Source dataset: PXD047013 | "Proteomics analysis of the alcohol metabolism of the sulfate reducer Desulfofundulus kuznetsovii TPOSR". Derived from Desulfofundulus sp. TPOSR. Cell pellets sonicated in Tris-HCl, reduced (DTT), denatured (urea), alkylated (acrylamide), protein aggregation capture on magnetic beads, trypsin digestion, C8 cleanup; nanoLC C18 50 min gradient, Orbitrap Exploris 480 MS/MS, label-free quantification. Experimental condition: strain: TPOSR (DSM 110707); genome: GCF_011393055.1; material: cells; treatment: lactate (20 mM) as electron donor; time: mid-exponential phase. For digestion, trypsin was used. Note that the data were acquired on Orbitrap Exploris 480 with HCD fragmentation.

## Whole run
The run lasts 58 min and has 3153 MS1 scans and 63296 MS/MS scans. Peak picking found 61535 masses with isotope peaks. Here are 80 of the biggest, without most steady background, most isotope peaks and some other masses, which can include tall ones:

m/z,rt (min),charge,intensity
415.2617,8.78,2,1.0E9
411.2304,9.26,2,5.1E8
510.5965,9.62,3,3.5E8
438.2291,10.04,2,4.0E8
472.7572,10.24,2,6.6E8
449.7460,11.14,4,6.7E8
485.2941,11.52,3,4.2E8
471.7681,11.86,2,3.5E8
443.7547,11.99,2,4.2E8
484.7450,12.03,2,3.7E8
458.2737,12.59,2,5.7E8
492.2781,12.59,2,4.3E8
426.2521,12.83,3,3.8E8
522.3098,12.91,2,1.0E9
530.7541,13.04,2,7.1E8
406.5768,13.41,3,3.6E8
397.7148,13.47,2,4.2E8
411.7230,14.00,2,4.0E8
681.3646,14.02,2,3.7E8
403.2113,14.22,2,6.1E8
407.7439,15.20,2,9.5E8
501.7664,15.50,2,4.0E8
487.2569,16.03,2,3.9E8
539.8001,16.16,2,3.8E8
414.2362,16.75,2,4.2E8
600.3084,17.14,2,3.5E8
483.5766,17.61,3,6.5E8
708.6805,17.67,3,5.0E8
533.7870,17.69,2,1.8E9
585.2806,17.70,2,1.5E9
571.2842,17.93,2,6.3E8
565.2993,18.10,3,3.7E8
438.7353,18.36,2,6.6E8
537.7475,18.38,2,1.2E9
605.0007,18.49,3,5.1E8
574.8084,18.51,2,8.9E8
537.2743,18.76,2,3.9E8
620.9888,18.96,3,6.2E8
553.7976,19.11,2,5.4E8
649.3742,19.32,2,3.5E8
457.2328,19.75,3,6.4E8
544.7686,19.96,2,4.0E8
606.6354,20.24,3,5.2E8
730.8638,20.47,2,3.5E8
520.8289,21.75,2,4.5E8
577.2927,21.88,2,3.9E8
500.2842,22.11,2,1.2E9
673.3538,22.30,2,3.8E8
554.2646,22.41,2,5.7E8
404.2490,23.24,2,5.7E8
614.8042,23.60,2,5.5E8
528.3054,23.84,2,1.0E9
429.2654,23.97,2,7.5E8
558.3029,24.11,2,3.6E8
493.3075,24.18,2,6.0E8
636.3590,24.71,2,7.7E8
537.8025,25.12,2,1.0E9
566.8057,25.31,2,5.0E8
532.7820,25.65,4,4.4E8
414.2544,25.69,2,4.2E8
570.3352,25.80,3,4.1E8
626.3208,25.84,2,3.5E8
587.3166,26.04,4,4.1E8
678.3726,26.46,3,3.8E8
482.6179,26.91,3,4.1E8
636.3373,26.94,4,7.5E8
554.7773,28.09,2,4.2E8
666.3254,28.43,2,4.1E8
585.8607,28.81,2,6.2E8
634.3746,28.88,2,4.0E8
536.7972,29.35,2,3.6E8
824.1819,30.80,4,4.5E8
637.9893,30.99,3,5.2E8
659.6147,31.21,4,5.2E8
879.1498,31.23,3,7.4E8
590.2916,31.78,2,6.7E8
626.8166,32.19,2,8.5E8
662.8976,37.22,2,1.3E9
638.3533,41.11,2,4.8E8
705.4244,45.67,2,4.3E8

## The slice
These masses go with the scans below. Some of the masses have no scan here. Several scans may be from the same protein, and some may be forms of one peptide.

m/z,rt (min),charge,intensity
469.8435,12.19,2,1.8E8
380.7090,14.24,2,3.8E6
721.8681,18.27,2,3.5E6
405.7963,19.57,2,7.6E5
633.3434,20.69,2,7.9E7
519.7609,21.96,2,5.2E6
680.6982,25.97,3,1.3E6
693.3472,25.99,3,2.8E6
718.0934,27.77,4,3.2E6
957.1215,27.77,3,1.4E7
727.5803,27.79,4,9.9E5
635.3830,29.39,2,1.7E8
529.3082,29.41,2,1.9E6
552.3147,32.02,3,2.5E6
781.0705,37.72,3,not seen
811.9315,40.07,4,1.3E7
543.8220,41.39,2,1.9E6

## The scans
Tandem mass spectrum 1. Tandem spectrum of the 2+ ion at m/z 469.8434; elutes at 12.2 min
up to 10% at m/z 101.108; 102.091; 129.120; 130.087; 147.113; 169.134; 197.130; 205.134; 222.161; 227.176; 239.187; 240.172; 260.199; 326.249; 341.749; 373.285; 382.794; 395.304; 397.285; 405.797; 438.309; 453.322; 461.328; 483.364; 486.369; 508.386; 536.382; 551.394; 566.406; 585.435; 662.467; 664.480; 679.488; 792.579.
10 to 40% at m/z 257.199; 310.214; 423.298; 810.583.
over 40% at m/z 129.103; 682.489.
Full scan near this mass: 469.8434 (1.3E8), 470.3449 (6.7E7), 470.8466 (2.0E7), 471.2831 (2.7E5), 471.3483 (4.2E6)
Assignment: KKPVIILK (high)
Source protein: Acetyltransferase (SAMN02745219_01243, A0A1M6ELP2, Desulfofundulus thermosubterraneus)
Interpreted peaks:
a1: 101.108
y1-18: 129.103
y1-17: 130.087
y1: 147.113
internal PV-28: 169.134
internal PV: 197.130
internal II: 227.176
b2-18: 239.187
b2-17: 240.172
b2: 257.199
y2: 260.199
internal PVI: 310.214
y6^2: 341.749
y3: 373.285
y7-17^2: 397.285
y7^2: 405.797
internal PVII: 423.298
internal KPVI: 438.309
b4: 453.322
parent-17^2: 461.328
y4: 486.369
internal PVIIL: 536.382
b5: 566.406
y5: 585.435
b6-17: 662.467
b6: 679.488
y6: 682.489
b7: 792.579
y7: 810.583

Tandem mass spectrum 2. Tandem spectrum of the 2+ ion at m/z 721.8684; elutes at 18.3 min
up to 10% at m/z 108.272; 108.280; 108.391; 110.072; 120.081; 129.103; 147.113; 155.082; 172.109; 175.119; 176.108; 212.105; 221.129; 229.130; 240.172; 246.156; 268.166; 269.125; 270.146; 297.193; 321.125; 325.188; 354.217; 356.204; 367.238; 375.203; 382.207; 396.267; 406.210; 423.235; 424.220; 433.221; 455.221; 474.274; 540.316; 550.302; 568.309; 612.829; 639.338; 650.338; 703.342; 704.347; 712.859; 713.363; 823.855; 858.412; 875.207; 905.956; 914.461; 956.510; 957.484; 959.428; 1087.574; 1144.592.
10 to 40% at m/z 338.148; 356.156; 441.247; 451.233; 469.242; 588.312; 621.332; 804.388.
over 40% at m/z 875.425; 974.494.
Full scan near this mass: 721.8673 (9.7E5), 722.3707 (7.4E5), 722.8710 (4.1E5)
Assignment: SGGPGIVATDNVEAR (high)
Source protein: Acetyltransferase (SAMN02745219_01243, A0A1M6ELP2, Desulfofundulus thermosubterraneus)
Interpreted peaks:
internal GP: 155.082
y1: 175.119
internal GGP: 212.105
y2-17: 229.130
y2: 246.156
internal PGI: 268.166
internal GGPG: 269.125
internal GPGI: 325.188
b5-18: 338.148
b5: 356.156
internal PGIV: 367.238
y3: 375.203
a6: 441.247
b6-18: 451.233
b6: 469.242
y4: 474.274
a7: 540.316
b7-18: 550.302
b7: 568.309
y5: 588.312
y12^2: 621.332
b8: 639.338
y6: 703.342
parent-18^2: 712.859
parent-17^2: 713.363
y7: 804.388
y8-17: 858.412
y8: 875.425
y9: 974.494
y10: 1087.574
y11: 1144.592

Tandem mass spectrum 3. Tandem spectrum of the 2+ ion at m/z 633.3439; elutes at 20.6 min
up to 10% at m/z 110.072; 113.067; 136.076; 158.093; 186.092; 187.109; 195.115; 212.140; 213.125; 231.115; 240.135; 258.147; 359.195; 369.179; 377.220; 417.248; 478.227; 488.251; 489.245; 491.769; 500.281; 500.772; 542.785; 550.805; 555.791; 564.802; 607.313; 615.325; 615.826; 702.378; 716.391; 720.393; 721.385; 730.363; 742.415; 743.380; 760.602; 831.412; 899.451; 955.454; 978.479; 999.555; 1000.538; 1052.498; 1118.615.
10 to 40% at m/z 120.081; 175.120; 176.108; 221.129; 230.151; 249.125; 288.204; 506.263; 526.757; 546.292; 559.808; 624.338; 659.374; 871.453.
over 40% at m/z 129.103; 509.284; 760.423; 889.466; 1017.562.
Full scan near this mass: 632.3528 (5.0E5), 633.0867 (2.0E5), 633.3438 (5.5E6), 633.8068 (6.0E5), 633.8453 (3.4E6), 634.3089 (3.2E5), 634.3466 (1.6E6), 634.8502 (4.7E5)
Assignment: no reliable match

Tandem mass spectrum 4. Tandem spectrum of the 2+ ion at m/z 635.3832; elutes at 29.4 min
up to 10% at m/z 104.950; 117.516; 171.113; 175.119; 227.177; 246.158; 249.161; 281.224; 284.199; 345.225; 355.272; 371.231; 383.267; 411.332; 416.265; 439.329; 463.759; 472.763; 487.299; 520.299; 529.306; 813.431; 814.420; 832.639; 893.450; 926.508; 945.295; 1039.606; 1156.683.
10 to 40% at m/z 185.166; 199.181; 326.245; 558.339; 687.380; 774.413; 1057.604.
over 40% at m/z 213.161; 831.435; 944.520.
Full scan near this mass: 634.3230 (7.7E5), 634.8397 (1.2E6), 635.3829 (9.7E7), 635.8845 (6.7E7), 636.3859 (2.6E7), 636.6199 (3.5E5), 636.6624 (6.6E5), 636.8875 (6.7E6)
Assignment: LVLLGSEAAAVAR (high)
Source protein: a variant or close relative of Acetyltransferase (SAMN02745219_01243, A0A1M6ELP2, Desulfofundulus thermosubterraneus)
Interpreted peaks:
internal LG: 171.113
y1: 175.119
a2: 185.166
internal LL-28: 199.181
b2: 213.161
internal LL: 227.177
y2: 246.158
internal LLG: 284.199
b3: 326.245
y3: 345.225
internal LLGS: 371.231
internal VLLG: 383.267
a4: 411.332
y4: 416.265
b4: 439.329
y10-18^2: 463.759
y10^2: 472.763
y5: 487.299
y11-18^2: 520.299
y11^2: 529.306
y6: 558.339
y7: 687.380
y8: 774.413
y9-18: 813.431
y9: 831.435
y10-18: 926.508
y10: 944.520
y11: 1057.604
y12: 1156.683

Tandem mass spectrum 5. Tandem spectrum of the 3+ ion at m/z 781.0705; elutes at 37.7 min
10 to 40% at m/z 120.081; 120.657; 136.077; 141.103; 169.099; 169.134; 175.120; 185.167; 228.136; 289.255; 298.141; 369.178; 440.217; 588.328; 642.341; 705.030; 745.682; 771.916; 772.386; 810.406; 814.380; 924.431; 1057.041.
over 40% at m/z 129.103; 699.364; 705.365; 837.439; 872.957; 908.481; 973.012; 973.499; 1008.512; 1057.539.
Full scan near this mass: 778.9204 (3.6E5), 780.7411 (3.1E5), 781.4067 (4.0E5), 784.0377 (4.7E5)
Assignment: GGLPAEAALYNPVDVLGDARADR picked at isotope +1 (fairly high)
Source protein: Acetyltransferase (SAMN02745219_01243, A0A1M6ELP2, Desulfofundulus thermosubterraneus)
Interpreted peaks:
Y immonium: 136.077
internal PA-28: 141.103
internal PA: 169.099
y1: 175.120
b3: 228.136
internal PAE: 298.141
internal PAEA: 369.178
internal PAEAA: 440.217
y5: 588.328
y12^2: 642.341
y13^2: 699.364
y20^3: 705.030
y20^3 isotope: 705.365
y14-17^2: 772.386
y15^2: 837.439
y16^2: 872.957
y17^2: 908.481
y19^2: 1008.512
y20^2: 1057.041
b11: 1057.539

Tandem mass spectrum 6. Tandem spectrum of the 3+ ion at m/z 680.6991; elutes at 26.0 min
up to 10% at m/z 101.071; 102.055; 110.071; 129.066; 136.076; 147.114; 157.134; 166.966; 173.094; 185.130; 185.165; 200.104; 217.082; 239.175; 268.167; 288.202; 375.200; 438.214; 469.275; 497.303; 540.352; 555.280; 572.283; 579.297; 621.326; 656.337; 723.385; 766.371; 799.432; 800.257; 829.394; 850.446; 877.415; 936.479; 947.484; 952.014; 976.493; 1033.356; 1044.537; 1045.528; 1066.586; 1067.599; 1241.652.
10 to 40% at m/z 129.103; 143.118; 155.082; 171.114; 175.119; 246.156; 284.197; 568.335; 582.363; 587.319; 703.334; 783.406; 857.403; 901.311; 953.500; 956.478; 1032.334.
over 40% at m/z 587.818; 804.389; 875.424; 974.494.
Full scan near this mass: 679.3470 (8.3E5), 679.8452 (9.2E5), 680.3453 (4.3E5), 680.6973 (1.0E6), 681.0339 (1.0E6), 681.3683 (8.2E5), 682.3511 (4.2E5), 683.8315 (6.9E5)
Against scan 2, the neutral mass is about 597.35 Da heavier. Shared peaks include that scan's y1, y2, y3, y6, y7, y8, y9 and y12^2. Shifted by that mass: scan 2's b5 to 953.500 (b11 here), b6 to 1066.586 (b12 here).
Assignment: VAIVTNSGGPGIVATDNVEAR (high)
Source protein: Acetyltransferase (SAMN02745219_01243, A0A1M6ELP2, Desulfofundulus thermosubterraneus)
Interpreted peaks:
E immonium: 102.055
a2: 143.118
internal GP: 155.082
internal AI-28: 157.134
b2: 171.114
internal AT: 173.094
y1: 175.119
internal AI: 185.130
internal TD: 217.082
y2: 246.156
internal PGI: 268.167
b3: 284.197
y3: 375.200
y8^2: 438.214
y12^2: 621.326
y6: 703.334
b9: 799.432
y7: 804.389
y8-18: 857.403
y8: 875.424
b11-17: 936.479
b11: 953.500
y9-18: 956.478
y9: 974.494
b12: 1066.586
y12: 1241.652

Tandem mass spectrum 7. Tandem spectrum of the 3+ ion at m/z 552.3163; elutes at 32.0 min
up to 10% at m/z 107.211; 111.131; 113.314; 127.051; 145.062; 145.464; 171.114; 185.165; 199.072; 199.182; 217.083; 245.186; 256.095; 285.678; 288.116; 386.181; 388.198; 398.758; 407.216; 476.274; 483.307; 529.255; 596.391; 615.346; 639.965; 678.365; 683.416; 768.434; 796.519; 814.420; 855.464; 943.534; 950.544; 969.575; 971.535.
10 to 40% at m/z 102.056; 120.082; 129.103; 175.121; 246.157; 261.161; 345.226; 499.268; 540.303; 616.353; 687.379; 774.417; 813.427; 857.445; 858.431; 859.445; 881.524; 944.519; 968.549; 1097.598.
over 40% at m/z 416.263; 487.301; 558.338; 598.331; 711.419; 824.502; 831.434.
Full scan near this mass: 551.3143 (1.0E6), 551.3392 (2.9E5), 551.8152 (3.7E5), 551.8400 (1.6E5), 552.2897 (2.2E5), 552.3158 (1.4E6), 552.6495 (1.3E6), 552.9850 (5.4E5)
Against scan 4, the neutral mass is about 385.18 Da heavier. Shared peaks include scan 4's y3, y4, y5, y6, y7, y8, y9 and y10. Moved by the same mass: scan 4's b2 to 598.331 (b5 here), b3 to 711.419 (b6 here), b4 to 824.502 (b7 here).
Assignment: DNRLVLLGSEAAAVAR (high)
Source protein: a variant or close relative of Acetyltransferase (SAMN02745219_01243, A0A1M6ELP2, Desulfofundulus thermosubterraneus)
Interpreted peaks:
E immonium: 102.056
internal GS-18: 127.051
internal GS: 145.062
internal LG: 171.114
y1: 175.121
internal SE-18: 199.072
internal SE: 217.083
y2: 246.157
y3: 345.226
b3: 386.181
y9-18^2: 407.216
y4: 416.263
b9-17^2: 476.274
internal NRLV: 483.307
y5: 487.301
b4: 499.268
b10-18^2: 540.303
y6: 558.338
b5: 598.331
y7: 687.379
b6: 711.419
y8: 774.417
y9-18: 813.427
b7: 824.502
y9: 831.434
b8: 881.524
y10: 944.519
b9-18: 950.544
b9: 968.549
b10: 1097.598

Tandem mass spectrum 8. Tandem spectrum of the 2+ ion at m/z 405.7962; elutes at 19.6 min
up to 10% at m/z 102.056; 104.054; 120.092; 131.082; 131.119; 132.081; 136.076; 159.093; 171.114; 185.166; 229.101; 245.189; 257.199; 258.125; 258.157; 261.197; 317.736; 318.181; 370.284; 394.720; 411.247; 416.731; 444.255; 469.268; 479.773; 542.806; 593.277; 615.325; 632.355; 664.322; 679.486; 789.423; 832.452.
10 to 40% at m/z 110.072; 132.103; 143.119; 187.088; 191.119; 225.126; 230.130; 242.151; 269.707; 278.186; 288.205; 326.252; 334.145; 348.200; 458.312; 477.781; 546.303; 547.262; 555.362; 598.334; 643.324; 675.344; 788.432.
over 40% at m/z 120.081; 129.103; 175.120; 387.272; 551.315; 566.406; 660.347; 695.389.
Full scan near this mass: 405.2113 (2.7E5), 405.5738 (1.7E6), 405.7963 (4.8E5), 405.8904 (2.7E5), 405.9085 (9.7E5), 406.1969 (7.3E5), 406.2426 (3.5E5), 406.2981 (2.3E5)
Assignment: no confident match

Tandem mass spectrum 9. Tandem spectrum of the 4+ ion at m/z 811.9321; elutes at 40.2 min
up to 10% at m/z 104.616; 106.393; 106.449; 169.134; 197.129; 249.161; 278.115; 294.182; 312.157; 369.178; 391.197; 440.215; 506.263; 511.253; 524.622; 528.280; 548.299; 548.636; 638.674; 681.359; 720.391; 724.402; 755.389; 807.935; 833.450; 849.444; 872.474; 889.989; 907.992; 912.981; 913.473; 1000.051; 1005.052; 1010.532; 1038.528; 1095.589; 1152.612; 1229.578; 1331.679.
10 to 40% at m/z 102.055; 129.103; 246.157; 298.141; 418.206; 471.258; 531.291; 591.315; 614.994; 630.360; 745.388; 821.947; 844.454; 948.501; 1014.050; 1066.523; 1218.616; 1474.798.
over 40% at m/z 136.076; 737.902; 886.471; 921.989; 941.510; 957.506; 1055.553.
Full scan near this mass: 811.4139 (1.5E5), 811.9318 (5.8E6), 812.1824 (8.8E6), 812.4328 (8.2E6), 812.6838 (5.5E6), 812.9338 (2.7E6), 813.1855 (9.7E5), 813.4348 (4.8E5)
Assignment: no reliable match

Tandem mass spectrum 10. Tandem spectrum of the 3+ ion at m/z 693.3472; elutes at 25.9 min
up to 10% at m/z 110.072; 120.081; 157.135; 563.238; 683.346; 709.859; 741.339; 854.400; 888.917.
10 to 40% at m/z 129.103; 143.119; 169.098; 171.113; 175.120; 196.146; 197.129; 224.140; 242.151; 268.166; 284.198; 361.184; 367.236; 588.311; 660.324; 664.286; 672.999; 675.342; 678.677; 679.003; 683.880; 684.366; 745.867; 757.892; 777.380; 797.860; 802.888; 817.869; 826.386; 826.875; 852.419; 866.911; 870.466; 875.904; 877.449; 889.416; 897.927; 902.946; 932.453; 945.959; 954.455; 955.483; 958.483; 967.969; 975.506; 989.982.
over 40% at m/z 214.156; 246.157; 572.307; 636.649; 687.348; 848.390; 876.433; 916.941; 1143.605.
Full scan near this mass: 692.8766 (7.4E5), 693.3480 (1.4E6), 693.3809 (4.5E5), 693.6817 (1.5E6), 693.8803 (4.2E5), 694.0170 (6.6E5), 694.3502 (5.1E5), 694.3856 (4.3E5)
Assignment: VAIVTNSGGPGIVATDNVEAR with a calcium ion in place of two protons (+37.947 Da); the site is not settled (low)
Source protein: Acetyltransferase (SAMN02745219_01243, A0A1M6ELP2, Desulfofundulus thermosubterraneus), if the peptide is right
Interpreted peaks:
a2: 143.119
b2: 171.113
y1: 175.120
y2: 246.157
internal PGI: 268.166
b3: 284.198
internal PGIV: 367.236
y5: 588.311
y19^3: 636.649
y20^3: 660.324
parent-18^3: 687.348
y16^2: 797.860
y17^2: 848.390
y18-18^2: 888.917
y18-17^2: 889.416
y18^2: 897.927
y19-17^2: 945.959
y19^2: 954.455
y20^2: 989.982

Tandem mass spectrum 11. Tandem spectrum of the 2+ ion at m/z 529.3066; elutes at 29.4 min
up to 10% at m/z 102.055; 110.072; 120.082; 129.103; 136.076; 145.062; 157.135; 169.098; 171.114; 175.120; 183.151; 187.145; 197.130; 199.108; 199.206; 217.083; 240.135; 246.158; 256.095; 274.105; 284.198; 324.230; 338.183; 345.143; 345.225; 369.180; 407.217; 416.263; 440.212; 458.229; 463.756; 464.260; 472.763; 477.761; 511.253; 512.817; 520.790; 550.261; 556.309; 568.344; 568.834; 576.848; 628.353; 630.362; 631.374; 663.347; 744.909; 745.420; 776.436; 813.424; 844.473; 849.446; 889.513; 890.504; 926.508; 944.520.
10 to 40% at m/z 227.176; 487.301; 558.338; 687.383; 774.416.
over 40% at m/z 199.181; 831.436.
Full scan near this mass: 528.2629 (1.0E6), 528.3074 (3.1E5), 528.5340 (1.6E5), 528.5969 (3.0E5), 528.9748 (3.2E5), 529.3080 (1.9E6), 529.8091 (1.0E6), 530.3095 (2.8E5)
Compared with scan 4, the neutral mass is about 212.15 Da lighter. The two peak together, so the shorter may have broken off the longer in the ion source. Shared peaks include that scan's y4, y5, y6, y7, y8, y9, y10 and y10^2. Moved by the same mass: that scan's b4 to 227.176 (b2 here).
Assignment: LLGSEAAAVAR (high)
Source protein: a variant or close relative of Acetyltransferase (SAMN02745219_01243, A0A1M6ELP2, Desulfofundulus thermosubterraneus)
Interpreted peaks:
E immonium: 102.055
internal GS: 145.062
internal LG: 171.114
y1: 175.120
a2: 199.181
internal SE: 217.083
b2: 227.176
y2: 246.158
internal GSE-18: 256.095
internal GSE: 274.105
b3: 284.198
internal GSEA: 345.143
y3: 345.225
y9-18^2: 407.217
y4: 416.263
y10-18^2: 463.756
y10-18^2 isotope: 464.260
y10^2: 472.763
y5: 487.301
parent-17^2: 520.790
y6: 558.338
y7: 687.383
y8: 774.416
y9-18: 813.424
y9: 831.436
y10-18: 926.508
y10: 944.520

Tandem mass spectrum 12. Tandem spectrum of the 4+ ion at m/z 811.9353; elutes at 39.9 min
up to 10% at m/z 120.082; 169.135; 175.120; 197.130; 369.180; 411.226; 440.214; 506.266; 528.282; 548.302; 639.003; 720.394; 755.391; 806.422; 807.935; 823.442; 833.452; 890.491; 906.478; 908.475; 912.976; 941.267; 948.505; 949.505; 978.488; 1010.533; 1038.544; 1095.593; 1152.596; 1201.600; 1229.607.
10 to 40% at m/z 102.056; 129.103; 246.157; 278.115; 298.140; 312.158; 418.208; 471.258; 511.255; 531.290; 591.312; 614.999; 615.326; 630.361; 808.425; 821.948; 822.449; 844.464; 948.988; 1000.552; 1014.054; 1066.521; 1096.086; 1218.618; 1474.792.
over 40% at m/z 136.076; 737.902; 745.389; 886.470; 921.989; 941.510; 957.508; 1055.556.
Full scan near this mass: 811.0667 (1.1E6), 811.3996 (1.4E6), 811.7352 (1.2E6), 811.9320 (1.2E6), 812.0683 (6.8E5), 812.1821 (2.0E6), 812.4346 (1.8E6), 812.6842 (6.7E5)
Assignment: FTKETIED(me)LRGGLPAEAALYNPVDVLGDAR (low); FTKETIE(me)DLRGGLPAEAALYNPVDVLGDAR (very low)
The fragments leave the site open.
Source protein: Acetyltransferase (SAMN02745219_01243, A0A1M6ELP2, Desulfofundulus thermosubterraneus)
Interpreted peaks, taking the likeliest candidate:
E immonium: 102.056
F immonium: 120.082
Y immonium: 136.076
internal PV-28: 169.135
y1: 175.120
internal PV: 197.130
y2: 246.157
internal YN: 278.115
internal PAE: 298.140
internal PVD: 312.158
internal PAEA: 369.180
internal LPAE: 411.226
y4: 418.208
internal PAEAA: 440.214
y9^2: 471.258
b4: 506.266
y10^2: 528.282
y5: 531.290
b15^3: 548.302
b16^3: 591.312
b17^3: 614.999
y6: 630.361
b6: 720.394
b13^2: 737.902
y7: 745.389
b15^2: 821.948
b15^2 isotope: 822.449
y8: 844.464
b16^2: 886.470
b17-18^2: 912.976
b17^2: 921.989
y9: 941.510
b18-18^2: 948.505
b18-17^2: 948.988
b18^2: 957.508
b8: 978.488
b19^2: 1014.054
y10: 1055.556
b20^2: 1095.593
b20^2 isotope: 1096.086
b21^2: 1152.596
y11-17: 1201.600
y11: 1218.618
b13: 1474.792

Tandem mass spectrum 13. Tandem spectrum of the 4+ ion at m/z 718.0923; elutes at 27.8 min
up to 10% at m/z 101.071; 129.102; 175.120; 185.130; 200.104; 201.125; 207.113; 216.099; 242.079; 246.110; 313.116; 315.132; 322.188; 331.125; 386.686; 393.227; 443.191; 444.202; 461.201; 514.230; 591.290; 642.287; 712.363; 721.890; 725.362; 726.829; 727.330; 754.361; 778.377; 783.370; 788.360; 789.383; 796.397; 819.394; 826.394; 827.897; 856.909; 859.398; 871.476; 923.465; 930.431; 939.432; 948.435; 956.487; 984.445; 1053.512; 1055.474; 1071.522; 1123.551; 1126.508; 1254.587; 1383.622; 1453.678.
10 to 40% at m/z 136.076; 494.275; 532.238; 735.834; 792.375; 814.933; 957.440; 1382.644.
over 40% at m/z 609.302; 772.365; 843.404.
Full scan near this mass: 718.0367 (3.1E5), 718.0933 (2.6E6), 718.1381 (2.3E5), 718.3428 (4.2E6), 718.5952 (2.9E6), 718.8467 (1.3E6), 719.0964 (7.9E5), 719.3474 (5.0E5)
Assignment: SGTSQAGAQAASSHTGALAGSDLAYDTAFR (high)
Source protein: Acetyltransferase (SAMN02745219_01243, A0A1M6ELP2, Desulfofundulus thermosubterraneus)
Interpreted peaks:
Q immonium: 101.071
Y immonium: 136.076
y1: 175.120
internal AL: 185.130
internal QA: 200.104
internal SQ: 216.099
b3: 246.110
b4-18: 315.132
y2: 322.188
internal AGSD: 331.125
y6^2: 386.686
y3: 393.227
b5-18: 443.191
b5: 461.201
y4: 494.275
b6-18: 514.230
b6: 532.238
y5-18: 591.290
y5: 609.302
b8-18: 642.287
b17-18^2: 726.829
b17^2: 735.834
y6-18: 754.361
y6: 772.365
b18-18^2: 783.370
b9: 788.360
b18^2: 792.375
b19^2: 827.897
y7: 843.404
b10: 859.398
b11: 930.431
b22-18^2: 948.435
y8: 956.487
b22^2: 957.440
y9-18: 1053.512
y9: 1071.522

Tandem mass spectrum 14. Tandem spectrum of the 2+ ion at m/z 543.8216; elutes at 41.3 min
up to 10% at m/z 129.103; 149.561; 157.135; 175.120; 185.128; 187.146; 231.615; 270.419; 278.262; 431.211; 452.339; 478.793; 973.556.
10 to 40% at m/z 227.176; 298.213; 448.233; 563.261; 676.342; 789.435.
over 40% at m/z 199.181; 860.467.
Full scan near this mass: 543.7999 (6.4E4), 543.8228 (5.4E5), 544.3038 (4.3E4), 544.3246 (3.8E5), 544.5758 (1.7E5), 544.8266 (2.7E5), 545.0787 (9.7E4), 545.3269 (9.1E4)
Assignment: LIAILDWSR (high)
Source protein: Acetyltransferase (SAMN02745219_01243, A0A1M6ELP2, Desulfofundulus thermosubterraneus)
Interpreted peaks:
internal IA-28: 157.135
y1: 175.120
internal IA: 185.128
a2: 199.181
b2: 227.176
b3: 298.213
y3-17: 431.211
y3: 448.233
y4: 563.261
y5: 676.342
y6: 789.435
y7: 860.467
y8: 973.556

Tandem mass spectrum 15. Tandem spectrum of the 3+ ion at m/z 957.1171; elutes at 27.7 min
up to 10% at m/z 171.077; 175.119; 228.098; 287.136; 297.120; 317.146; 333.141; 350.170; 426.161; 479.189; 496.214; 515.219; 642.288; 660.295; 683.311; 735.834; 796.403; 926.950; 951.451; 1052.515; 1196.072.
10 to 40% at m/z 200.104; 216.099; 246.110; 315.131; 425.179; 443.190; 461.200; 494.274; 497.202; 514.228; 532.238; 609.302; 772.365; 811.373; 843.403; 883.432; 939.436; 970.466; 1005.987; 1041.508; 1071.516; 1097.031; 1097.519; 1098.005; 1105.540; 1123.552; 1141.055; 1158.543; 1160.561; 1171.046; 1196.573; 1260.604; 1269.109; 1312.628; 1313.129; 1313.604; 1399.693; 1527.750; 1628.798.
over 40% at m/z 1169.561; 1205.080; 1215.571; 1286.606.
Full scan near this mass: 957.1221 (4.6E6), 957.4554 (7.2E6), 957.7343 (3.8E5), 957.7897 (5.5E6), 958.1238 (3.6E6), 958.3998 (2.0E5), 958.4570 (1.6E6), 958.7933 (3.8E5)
Same neutral mass as scan 13, in a different charge state and at about the same time. The peaks in common include scan 13's b6, b17^2, y1, y4, y5, y6, y7 and y9.
Assignment: SGTSQAGAQAASSHTGALAGSDLAYDTAFR (high)
Source protein: Acetyltransferase (SAMN02745219_01243, A0A1M6ELP2, Desulfofundulus thermosubterraneus)
Interpreted peaks:
y1: 175.119
internal QA: 200.104
internal SQ: 216.099
b3-18: 228.098
b3: 246.110
internal SQA: 287.136
b4-18: 315.131
internal TSQ: 317.146
b4: 333.141
b5-18: 443.190
b5: 461.200
y4: 494.274
b6-18: 514.228
b6: 532.238
y5: 609.302
b8-18: 642.288
b8: 660.295
b17^2: 735.834
y6: 772.365
y7: 843.403
y17^2: 883.432
y18^2: 926.950
parent-17^3: 951.451
y19^2: 970.466
y20^2: 1005.987
y21^2: 1041.508
y9: 1071.516
y22^2: 1105.540
y23^2: 1141.055
y10: 1158.543
y24-18^2: 1160.561
y24^2: 1169.561
y25-18^2: 1196.072
y25-17^2: 1196.573
y25^2: 1205.080
y11: 1215.571
y26-17^2: 1260.604
y26^2: 1269.109
y12: 1286.606
y27^2: 1312.628
y27^2 isotope: 1313.129
y13: 1399.693
y15: 1527.750
y16: 1628.798

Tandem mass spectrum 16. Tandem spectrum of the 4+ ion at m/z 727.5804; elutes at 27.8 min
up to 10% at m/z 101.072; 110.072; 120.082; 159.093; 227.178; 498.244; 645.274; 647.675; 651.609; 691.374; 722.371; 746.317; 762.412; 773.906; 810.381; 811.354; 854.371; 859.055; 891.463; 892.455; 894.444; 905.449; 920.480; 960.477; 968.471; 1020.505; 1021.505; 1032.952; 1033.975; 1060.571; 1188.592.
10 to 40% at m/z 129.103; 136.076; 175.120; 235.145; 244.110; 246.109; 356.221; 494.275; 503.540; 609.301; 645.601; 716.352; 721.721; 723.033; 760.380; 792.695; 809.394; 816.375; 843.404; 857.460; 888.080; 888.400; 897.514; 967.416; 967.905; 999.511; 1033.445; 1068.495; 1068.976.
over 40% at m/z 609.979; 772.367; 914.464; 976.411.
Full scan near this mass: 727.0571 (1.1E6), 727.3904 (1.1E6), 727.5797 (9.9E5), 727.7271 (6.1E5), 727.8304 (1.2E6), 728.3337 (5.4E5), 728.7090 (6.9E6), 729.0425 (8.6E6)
Assignment: SGTSQAGAQAASSHTGALAGSDLAYDTAFR with a calcium ion in place of two protons (+37.947 Da); the site is not settled (low)
Source protein: Acetyltransferase (SAMN02745219_01243, A0A1M6ELP2, Desulfofundulus thermosubterraneus), if the peptide is right
Interpreted peaks:
Q immonium: 101.072
H immonium: 110.072
F immonium: 120.082
Y immonium: 136.076
y1: 175.120
b3: 246.109
y4: 494.275
y5: 609.301
y6: 772.367
y24^3: 792.695
y25^3: 816.375
y7: 843.404
y26^3: 859.055
y27^3: 888.080
b22-18^2: 967.416
b22-17^2: 967.905
b22^2: 976.411
b23^2: 1032.952
b23^2 isotope: 1033.445

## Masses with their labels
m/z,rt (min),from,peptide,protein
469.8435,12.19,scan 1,KKPVIILK,Acetyltransferase (A0A1M6ELP2)
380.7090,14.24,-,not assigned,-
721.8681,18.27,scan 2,SGGPGIVATDNVEAR,Acetyltransferase (A0A1M6ELP2)
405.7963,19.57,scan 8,not assigned,-
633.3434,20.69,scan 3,not assigned,-
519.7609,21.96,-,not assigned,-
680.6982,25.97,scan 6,VAIVTNSGGPGIVATDNVEAR,Acetyltransferase (A0A1M6ELP2)
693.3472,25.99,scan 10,VAIVTNSGGPGIVATDNVEAR + a calcium ion in place of two protons (+37.947 Da) (site open) (only a guess),"Acetyltransferase (A0A1M6ELP2), if the peptide is right"
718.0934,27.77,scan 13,SGTSQAGAQAASSHTGALAGSDLAYDTAFR,Acetyltransferase (A0A1M6ELP2)
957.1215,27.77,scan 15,SGTSQAGAQAASSHTGALAGSDLAYDTAFR,Acetyltransferase (A0A1M6ELP2)
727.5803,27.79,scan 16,"SGTSQAGAQAASSHTGALAGSDLAYDTAFR and a calcium ion in place of two protons (+37.947 Da), position not fixed by the fragments (only a guess)","Acetyltransferase (A0A1M6ELP2), if the peptide is right"
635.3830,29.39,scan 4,LVLLGSEAAAVAR,a variant or close relative of Acetyltransferase (A0A1M6ELP2)
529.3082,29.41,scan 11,LLGSEAAAVAR,a variant or close relative of Acetyltransferase (A0A1M6ELP2)
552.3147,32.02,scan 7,DNRLVLLGSEAAAVAR,a variant or close relative of Acetyltransferase (A0A1M6ELP2)
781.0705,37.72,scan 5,GGLPAEAALYNPVDVLGDARADR picked at isotope +1,Acetyltransferase (A0A1M6ELP2)
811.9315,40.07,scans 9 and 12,FTKETIED(me)LRGGLPAEAALYNPVDVLGDAR (site uncertain),Acetyltransferase (A0A1M6ELP2)
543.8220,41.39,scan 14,LIAILDWSR,Acetyltransferase (A0A1M6ELP2)

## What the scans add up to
- Scans 1, 2, 4, 5, 6, 7, 11, 12, 13, 14 and 15: 10 peptides of Acetyltransferase (SAMN02745219_01243, A0A1M6ELP2, Desulfofundulus thermosubterraneus) or of its close relatives. Scans 10 and 16 may belong here too.